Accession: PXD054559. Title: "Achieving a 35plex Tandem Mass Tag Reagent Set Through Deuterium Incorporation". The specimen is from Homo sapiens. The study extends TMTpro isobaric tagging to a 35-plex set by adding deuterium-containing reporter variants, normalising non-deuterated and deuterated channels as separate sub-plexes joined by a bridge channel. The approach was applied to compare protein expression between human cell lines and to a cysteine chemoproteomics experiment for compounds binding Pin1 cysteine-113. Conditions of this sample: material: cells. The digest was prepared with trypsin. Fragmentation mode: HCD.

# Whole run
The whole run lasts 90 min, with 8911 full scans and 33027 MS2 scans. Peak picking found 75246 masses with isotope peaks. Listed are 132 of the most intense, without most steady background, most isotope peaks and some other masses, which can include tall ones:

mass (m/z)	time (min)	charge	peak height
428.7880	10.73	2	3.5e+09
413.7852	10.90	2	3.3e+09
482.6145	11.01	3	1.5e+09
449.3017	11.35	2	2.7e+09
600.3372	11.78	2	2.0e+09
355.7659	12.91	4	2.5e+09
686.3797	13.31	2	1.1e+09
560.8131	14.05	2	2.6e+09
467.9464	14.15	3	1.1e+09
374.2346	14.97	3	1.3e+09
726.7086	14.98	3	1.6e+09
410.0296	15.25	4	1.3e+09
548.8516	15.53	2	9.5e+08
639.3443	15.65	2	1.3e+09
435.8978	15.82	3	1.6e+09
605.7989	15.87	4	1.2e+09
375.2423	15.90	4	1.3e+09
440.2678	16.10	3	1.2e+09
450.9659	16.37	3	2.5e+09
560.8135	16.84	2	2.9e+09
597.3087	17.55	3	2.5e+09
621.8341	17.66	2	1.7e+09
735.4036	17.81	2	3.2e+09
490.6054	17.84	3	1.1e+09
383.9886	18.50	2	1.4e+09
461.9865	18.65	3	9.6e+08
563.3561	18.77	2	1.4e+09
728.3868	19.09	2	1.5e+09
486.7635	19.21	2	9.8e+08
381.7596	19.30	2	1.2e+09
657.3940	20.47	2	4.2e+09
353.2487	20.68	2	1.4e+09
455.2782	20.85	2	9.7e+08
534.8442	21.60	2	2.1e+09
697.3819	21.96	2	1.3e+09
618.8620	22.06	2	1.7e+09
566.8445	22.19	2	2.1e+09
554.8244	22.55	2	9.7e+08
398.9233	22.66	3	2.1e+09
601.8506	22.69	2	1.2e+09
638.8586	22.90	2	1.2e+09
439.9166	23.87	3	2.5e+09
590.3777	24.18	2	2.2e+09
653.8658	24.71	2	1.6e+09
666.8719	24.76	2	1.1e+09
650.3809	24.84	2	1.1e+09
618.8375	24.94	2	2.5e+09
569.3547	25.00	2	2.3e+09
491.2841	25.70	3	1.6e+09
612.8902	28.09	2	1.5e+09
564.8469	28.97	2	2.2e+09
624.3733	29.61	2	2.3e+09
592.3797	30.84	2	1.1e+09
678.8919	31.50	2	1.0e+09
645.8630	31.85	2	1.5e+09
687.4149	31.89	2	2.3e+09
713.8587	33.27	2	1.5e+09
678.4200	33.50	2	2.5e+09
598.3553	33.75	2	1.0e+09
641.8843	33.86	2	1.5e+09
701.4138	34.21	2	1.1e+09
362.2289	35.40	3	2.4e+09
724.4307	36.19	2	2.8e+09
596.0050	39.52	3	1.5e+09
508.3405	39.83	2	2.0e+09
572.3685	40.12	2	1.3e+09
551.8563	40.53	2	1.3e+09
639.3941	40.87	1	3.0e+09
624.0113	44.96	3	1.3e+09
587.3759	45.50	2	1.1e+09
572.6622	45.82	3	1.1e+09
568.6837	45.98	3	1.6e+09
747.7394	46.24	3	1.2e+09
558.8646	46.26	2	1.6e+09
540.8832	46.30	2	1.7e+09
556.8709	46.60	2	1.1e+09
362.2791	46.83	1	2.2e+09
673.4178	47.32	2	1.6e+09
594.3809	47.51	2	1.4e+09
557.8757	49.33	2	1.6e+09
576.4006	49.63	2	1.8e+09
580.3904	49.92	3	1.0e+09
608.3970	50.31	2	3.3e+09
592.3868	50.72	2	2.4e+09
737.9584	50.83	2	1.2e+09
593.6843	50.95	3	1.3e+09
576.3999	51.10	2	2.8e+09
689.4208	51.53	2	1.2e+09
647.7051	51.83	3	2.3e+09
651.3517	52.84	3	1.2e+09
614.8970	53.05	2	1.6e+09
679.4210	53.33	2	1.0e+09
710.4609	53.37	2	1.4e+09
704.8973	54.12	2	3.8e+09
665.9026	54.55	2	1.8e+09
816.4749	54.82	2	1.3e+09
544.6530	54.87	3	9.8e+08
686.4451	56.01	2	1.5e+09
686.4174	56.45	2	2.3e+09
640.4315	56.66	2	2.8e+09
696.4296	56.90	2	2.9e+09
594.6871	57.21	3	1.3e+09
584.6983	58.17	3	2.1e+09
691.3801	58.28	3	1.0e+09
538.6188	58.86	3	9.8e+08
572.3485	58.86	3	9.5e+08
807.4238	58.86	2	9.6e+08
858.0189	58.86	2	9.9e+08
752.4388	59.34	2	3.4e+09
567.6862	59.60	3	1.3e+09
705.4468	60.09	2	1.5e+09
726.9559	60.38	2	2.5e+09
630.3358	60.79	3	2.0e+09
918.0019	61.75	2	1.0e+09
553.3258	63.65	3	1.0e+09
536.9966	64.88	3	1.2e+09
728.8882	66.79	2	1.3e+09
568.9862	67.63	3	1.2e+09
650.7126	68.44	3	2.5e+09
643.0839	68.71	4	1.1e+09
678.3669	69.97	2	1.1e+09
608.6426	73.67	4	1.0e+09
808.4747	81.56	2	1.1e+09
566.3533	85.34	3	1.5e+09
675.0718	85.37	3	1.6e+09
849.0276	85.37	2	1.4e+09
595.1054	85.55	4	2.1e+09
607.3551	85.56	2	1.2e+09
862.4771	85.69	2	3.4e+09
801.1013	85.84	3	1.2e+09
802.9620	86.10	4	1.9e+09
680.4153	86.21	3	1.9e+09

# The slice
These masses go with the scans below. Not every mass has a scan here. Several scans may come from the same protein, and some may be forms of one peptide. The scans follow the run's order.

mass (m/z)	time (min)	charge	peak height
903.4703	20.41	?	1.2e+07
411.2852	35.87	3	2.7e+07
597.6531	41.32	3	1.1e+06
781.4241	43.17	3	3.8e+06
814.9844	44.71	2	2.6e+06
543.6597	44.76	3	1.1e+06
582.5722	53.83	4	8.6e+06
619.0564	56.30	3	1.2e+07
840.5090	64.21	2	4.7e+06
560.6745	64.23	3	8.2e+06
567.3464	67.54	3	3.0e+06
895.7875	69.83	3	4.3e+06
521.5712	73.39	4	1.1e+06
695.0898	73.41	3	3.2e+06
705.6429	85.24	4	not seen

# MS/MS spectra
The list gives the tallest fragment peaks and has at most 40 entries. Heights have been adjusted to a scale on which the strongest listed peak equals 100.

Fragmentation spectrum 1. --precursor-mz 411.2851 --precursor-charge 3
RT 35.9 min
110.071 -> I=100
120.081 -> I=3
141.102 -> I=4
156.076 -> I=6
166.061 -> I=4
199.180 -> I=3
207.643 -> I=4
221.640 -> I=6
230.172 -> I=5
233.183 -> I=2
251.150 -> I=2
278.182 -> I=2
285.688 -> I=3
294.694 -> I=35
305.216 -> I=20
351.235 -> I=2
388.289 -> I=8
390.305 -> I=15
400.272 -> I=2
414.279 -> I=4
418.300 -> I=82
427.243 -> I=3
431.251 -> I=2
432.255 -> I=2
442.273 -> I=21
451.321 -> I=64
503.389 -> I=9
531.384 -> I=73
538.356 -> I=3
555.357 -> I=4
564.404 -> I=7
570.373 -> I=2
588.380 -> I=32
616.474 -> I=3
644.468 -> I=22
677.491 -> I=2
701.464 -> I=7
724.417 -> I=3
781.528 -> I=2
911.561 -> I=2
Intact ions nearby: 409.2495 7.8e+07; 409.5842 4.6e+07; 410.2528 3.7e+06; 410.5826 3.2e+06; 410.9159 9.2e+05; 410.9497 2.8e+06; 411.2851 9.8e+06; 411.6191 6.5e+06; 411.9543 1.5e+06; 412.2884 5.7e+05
Matches: unknown

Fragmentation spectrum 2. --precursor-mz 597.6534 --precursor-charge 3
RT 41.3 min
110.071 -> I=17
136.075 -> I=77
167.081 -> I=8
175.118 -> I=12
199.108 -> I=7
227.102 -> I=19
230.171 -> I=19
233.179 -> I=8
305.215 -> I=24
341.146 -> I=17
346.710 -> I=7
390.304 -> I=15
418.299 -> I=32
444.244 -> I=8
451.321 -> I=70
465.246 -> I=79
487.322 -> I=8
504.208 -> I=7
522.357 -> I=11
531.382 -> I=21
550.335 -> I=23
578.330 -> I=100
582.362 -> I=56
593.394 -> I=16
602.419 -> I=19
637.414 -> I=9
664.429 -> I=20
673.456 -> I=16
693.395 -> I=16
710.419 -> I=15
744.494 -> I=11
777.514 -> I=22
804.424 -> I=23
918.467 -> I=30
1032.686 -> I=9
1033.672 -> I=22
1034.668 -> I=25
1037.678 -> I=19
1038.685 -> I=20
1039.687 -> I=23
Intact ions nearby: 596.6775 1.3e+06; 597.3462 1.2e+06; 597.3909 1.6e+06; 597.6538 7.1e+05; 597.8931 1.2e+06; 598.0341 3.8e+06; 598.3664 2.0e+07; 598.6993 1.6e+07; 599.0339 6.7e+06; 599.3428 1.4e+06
Matches:
1) (tmtpro)-C(cam)LPENYQMK(tmtpro) (secure, 99%)
Source protein: N-alpha-acetyltransferase 10 (NAA10, P41227) (or a close relative)
Interpreted peaks:
  136.075 immonium Y
  199.108 int(PE-CO)
  227.102 int(PE)
  305.215 cleaved tag
  341.146 int(PEN)
  451.321 y1
  465.246 b1
  504.208 int(PENY)
  550.335 a2
  578.330 b2
  582.362 y2
  693.395 y3-NH3
  710.419 y3
  804.424 b4
  918.467 b5

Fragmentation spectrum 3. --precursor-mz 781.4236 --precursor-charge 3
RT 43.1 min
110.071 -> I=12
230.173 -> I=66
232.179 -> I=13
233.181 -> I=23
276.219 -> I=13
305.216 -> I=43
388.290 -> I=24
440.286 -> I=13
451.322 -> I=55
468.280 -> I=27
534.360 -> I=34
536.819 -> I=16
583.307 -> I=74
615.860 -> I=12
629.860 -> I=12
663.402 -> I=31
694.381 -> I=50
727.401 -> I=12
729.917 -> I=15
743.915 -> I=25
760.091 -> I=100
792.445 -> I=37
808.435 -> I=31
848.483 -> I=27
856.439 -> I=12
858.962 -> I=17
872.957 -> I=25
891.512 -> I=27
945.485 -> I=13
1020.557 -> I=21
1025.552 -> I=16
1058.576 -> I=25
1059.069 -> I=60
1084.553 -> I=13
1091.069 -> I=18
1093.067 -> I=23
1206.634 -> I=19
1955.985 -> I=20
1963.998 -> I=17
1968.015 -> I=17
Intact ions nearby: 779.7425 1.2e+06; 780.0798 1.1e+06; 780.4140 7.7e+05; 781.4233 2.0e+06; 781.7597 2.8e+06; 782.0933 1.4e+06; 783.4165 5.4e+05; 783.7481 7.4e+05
Matches:
1) (tmtpro)-YDGK(tmtpro)WEVEEM(ox)K(tmtpro) (secure, 99%)
Source protein: Calnexin (CANX, P27824)
Interpreted peaks:
  305.216 cleaved tag
  440.286 a1
  451.322 y1
  468.280 b1
  534.360 y2-CH4SO
  536.819 b4 2+
  583.307 b2
  629.860 b5 2+
  663.402 y3-CH4SO
  694.381 b6 2+
  727.401 y3
  743.915 b7 2+
  760.091 precursor-CH4SO 3+
  792.445 y4-CH4SO
  808.435 b8 2+
  856.439 y4
  872.957 b9 2+
  891.512 y5-CH4SO
  1020.557 y6-CH4SO
  1084.553 y6
  1206.634 y7-CH4SO

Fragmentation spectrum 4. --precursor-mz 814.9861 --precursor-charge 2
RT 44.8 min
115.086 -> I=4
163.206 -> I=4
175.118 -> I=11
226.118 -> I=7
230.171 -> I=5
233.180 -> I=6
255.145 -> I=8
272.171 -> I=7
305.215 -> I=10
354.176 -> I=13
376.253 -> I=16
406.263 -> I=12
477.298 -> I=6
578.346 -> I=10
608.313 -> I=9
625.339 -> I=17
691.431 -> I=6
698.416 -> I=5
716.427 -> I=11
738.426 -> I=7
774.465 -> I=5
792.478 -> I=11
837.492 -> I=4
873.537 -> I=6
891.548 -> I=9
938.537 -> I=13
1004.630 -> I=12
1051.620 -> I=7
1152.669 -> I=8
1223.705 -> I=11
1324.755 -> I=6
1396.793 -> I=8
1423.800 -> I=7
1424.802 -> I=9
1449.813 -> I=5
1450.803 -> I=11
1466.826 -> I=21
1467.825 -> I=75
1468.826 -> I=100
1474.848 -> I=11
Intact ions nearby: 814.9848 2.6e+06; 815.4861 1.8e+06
Matches:
1) (tmtpro)-TATITVLPQQPR (secure, 99%)
Source protein: Tyrosine-protein kinase receptor UFO (AXL, P30530)
Interpreted peaks:
  175.118 y1
  255.145 y2-NH3
  272.171 y2
  305.215 cleaved tag
  354.176 int(PQQ)
  406.263 b1
  477.298 b2
  578.346 b3
  608.313 y5-NH3
  625.339 y5
  691.431 b4
  738.426 y6
  774.465 b5-H2O
  792.478 b5
  837.492 y7
  873.537 b6-H2O
  891.548 b6
  938.537 y8
  1004.630 b7
  1051.620 y9
  1152.669 y10
  1223.705 y11

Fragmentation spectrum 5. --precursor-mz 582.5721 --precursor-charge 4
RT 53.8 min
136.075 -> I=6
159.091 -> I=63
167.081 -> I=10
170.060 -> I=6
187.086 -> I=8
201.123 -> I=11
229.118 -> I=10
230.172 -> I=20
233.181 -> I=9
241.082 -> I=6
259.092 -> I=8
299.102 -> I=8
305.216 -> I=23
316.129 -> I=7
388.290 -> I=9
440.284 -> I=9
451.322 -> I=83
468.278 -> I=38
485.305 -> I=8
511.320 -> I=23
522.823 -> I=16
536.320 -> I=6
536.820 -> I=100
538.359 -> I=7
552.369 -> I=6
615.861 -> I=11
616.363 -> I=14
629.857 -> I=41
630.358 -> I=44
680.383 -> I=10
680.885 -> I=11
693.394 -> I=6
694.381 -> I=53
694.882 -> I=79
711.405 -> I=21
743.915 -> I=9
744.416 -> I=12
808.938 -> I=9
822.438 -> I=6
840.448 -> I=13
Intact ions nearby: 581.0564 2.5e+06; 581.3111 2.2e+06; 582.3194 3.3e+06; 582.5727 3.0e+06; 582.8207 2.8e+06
Matches:
1) (tmtpro)-YDGK(tmtpro)WEVEEMK(tmtpro) picked at isotope +1 (secure, 99%)
Source protein: Calnexin (CANX, P27824)
Interpreted peaks:
  136.075 immonium Y
  159.091 immonium W
  201.123 int(EV-CO)
  229.118 int(EV)
  241.082 int(EE-H2O)
  259.092 int(EE)
  305.216 cleaved tag
  316.129 int(WE)
  440.284 a1
  451.322 y1
  468.278 b1
  536.820 b4 2+
  629.857 b5 2+
  630.358 b5 2+ M+1
  693.394 y3-H2O
  694.381 b6 2+
  694.882 b6 2+ M+1
  711.405 y3
  743.915 b7 2+
  744.416 b7 2+ M+1
  822.438 y4-H2O
  840.448 y4

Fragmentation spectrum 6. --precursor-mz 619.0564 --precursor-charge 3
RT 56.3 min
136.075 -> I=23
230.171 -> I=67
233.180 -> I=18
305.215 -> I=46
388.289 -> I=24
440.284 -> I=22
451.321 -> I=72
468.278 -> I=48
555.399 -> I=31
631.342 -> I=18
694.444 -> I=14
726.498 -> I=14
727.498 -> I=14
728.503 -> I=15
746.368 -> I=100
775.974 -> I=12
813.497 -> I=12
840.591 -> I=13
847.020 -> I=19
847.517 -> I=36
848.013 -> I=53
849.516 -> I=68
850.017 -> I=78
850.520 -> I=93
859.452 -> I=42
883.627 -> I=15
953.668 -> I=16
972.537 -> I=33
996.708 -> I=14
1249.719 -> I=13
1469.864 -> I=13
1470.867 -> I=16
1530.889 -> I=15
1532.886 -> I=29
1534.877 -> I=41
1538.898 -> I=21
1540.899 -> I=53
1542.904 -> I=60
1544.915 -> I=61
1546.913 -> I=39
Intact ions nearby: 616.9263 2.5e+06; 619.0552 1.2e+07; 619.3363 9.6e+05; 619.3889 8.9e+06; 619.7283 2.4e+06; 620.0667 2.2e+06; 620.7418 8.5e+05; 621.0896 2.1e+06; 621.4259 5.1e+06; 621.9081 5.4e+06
Matches:
1) (tmtpro)-YYDILK(tmtpro)K(tmtpro) (favoured, 70%)
2) (tmtpro)-YYDIIK(tmtpro)K(tmtpro) (outside chance, 25%)
Source protein: ATP-dependent RNA helicase DHX15 (DHX15, O43143) (or a close relative)
Interpreted peaks under the best match:
  136.075 immonium Y
  305.215 cleaved tag
  440.284 a1
  451.321 y1
  468.278 b1
  555.399 y4 2+
  631.342 b2
  694.444 y6 2+
  746.368 b3
  859.452 b4
  883.627 y2
  972.537 b5
  996.708 y3

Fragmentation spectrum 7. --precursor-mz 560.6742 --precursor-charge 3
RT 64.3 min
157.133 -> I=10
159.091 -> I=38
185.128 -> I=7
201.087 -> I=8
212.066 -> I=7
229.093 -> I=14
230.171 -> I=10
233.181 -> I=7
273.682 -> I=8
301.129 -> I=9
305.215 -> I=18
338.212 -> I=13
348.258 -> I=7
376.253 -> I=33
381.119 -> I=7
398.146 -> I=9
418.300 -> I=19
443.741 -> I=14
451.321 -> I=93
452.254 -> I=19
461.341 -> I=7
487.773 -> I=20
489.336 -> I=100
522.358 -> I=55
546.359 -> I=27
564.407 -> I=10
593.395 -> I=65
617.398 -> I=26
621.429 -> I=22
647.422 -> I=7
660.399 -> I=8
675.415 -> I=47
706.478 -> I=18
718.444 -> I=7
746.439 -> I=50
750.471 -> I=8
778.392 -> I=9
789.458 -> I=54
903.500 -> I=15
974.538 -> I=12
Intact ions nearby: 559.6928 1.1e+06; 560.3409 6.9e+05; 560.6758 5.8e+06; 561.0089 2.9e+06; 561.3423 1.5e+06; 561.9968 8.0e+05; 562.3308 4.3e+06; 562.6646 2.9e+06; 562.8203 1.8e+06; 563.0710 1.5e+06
Matches:
1) (tmtpro)-ALWNNALAAK(tmtpro) (secure, 99%)
Source protein: Ubiquitin carboxyl-terminal hydrolase 34 (USP34, Q70CQ2)
Interpreted peaks:
  157.133 int(AL-CO)
  159.091 immonium W
  185.128 int(AL)
  229.093 int(NN)
  301.129 int(WN)
  305.215 cleaved tag
  348.258 a1
  376.253 b1
  451.321 y1
  461.341 a2
  489.336 b2
  522.358 y2
  593.395 y3
  647.422 a3
  675.415 b3
  706.478 y4
  789.458 b4
  903.500 b5
  974.538 b6

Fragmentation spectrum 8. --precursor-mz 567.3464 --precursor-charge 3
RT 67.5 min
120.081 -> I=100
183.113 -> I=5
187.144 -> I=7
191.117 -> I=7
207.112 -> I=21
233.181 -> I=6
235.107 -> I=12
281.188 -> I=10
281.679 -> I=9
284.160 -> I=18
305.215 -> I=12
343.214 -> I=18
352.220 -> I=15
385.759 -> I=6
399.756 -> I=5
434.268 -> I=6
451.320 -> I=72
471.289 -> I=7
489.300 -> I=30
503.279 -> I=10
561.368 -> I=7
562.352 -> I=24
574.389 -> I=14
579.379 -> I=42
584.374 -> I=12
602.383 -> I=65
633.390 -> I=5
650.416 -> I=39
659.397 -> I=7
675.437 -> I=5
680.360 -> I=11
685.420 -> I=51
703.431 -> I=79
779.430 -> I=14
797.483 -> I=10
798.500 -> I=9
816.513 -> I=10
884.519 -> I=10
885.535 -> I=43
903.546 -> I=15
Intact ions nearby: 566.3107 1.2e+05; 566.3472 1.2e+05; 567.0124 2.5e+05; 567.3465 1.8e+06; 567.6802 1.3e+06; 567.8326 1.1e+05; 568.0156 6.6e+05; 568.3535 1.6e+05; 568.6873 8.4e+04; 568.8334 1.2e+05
Matches:
1) (tmtpro)-PSLTISFAQK(tmtpro) (secure, 99%)
Source protein: TBC1 domain family member 2A (TBC1D2, Q9BYX2)
Interpreted peaks:
  120.081 immonium F
  207.112 int(SF-CO)
  235.107 int(SF)
  281.679 y2-NH3 2+
  305.215 cleaved tag
  451.320 y1
  471.289 b2-H2O
  489.300 b2
  561.368 y2-H2O
  562.352 y2-NH3
  574.389 a3
  579.379 y2
  584.374 b3-H2O
  602.383 b3
  633.390 y3-NH3
  650.416 y3
  675.437 a4
  685.420 b4-H2O
  703.431 b4
  797.483 y4
  798.500 b5-H2O
  816.513 b5
  884.519 y5
  885.535 b6-H2O
  903.546 b6

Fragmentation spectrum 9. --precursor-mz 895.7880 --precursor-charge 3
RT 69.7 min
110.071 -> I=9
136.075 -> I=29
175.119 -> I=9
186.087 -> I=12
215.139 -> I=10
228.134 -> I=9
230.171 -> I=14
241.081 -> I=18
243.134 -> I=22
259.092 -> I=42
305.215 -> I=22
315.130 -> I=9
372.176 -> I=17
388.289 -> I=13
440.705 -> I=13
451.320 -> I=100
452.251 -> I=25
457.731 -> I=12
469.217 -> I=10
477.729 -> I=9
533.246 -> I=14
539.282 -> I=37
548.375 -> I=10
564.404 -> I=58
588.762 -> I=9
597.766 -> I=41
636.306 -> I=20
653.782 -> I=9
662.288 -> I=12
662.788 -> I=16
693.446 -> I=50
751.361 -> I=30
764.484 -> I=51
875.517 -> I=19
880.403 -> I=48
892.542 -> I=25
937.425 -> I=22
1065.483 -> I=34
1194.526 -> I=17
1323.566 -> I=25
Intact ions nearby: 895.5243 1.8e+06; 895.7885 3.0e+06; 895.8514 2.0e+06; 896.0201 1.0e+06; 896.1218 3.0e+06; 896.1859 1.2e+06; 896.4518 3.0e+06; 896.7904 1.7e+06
Matches:
1) (tmtpro)-M(ox)SPDEGQEELEEVQAELK(tmtpro) (secure, 99%)
Source protein: Putative divalent cation/proton antiporter TMEM165 (TMEM165, Q9HC07)
Interpreted peaks:
  186.087 int(GQ)
  215.139 int(EL-CO)
  228.134 int(VQ)
  241.081 int(EE-H2O)
  243.134 int(EL)
  259.092 int(EE)
  305.215 cleaved tag
  315.130 int(EGQ)
  372.176 int(EEL)
  451.320 y1
  452.251 b1
  539.282 b2
  564.404 y2
  693.446 y3
  751.361 b4
  764.484 y4
  875.517 y5-NH3
  880.403 b5
  892.542 y5
  937.425 b6
  1065.483 b7
  1194.526 b8
  1323.566 b9

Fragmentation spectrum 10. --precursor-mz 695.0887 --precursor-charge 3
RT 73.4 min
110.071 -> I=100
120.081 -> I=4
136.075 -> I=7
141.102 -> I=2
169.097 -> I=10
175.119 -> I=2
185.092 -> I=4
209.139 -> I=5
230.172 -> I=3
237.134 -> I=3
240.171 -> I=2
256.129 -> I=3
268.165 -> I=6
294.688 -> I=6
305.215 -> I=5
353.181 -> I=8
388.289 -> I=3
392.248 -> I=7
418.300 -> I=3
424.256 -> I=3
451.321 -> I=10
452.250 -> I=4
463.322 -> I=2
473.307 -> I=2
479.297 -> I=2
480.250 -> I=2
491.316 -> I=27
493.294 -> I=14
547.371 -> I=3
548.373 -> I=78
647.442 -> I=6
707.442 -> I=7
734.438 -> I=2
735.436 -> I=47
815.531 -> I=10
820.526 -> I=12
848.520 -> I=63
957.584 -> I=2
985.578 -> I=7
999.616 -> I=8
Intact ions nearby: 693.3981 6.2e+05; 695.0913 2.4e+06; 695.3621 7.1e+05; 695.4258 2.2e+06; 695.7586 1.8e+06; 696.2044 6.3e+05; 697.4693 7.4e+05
Matches:
1) (tmtpro)-SVPFIHVPSPAVPK(tmtpro) (secure, 99%)
Source protein: Leucine-rich repeat and calponin homology domain-containing protein 4 (LRCH4, O75427)
Interpreted peaks:
  110.071 immonium H
  120.081 immonium F
  141.102 int(PA-CO)
  169.097 int(PA)
  185.092 int(PS)
  209.139 int(HV-CO)
  237.134 int(HV)
  256.129 int(SPA)
  268.165 int(PAV)
  305.215 cleaved tag
  353.181 int(PSPA)
  392.248 b1
  451.321 y1
  452.250 int(PSPAV)
  463.322 a2
  473.307 b2-H2O
  491.316 b2
  493.294 b6 2+
  548.373 y2
  647.442 y3
  707.442 a4
  735.436 b4
  815.531 y5
  820.526 a5
  848.520 b5
  957.584 a6
  985.578 b6
  999.616 y7

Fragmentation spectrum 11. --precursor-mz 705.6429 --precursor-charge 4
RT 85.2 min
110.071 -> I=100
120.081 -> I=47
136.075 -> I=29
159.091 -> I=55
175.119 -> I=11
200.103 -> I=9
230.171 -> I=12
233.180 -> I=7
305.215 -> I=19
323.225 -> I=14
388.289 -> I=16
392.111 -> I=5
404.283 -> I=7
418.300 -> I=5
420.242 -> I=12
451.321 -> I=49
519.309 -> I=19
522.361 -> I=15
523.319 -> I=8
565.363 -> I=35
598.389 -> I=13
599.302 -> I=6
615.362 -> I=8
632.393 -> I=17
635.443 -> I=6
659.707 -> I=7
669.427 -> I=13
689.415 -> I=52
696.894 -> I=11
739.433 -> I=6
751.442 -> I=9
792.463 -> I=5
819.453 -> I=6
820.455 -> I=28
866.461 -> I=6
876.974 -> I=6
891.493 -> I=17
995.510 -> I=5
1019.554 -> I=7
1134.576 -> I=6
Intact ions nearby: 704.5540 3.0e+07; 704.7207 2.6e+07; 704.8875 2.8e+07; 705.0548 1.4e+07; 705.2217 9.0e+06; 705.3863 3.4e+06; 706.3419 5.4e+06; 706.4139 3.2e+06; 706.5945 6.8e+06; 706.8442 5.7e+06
Matches:
1) (tmtpro)-FAHIDGDHLTLLNVYHAFK(tmtpro) (probable, 90%)
Source protein: ATP-dependent RNA helicase DHX15 (DHX15, O43143)
Interpreted peaks:
  110.071 immonium H
  120.081 immonium F
  136.075 immonium Y
  305.215 cleaved tag
  451.321 y1
  523.319 b2
  598.389 y2
  599.302 b8 2+
  669.427 y3
  819.453 b12 2+

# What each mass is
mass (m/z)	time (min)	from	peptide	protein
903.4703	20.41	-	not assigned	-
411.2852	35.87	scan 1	not assigned	-
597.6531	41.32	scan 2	(tmtpro)-C(cam)LPENYQMK(tmtpro)	NAA10 (or a close relative)
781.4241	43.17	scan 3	(tmtpro)-YDGK(tmtpro)WEVEEM(ox)K(tmtpro)	CANX
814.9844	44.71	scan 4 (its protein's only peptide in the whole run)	(tmtpro)-TATITVLPQQPR	AXL (rests on one peptide)
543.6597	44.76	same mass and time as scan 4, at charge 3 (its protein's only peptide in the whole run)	(tmtpro)-TATITVLPQQPR	AXL (rests on one peptide)
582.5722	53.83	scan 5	(tmtpro)-YDGK(tmtpro)WEVEEMK(tmtpro) picked at isotope +1	CANX
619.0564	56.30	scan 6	(tmtpro)-YYDILK(tmtpro)K(tmtpro) (I or L uncertain)	DHX15 (or a close relative)
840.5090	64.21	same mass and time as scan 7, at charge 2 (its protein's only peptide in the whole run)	(tmtpro)-ALWNNALAAK(tmtpro)	USP34 (rests on one peptide)
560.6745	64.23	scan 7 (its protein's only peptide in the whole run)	(tmtpro)-ALWNNALAAK(tmtpro)	USP34 (rests on one peptide)
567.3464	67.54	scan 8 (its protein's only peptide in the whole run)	(tmtpro)-PSLTISFAQK(tmtpro)	TBC1D2 (rests on one peptide)
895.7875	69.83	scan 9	(tmtpro)-M(ox)SPDEGQEELEEVQAELK(tmtpro)	TMEM165
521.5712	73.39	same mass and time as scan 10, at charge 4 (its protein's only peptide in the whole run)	(tmtpro)-SVPFIHVPSPAVPK(tmtpro)	LRCH4 (rests on one peptide)
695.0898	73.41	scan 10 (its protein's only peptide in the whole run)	(tmtpro)-SVPFIHVPSPAVPK(tmtpro)	LRCH4 (rests on one peptide)
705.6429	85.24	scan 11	(tmtpro)-FAHIDGDHLTLLNVYHAFK(tmtpro)	DHX15

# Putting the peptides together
- Scans 6 and 11: 2 peptides of ATP-dependent RNA helicase DHX15 (DHX15, O43143). These scans cover residues 127-133 and 617-635 of its 795 residues. 1 of the peptides could also come from a close relative.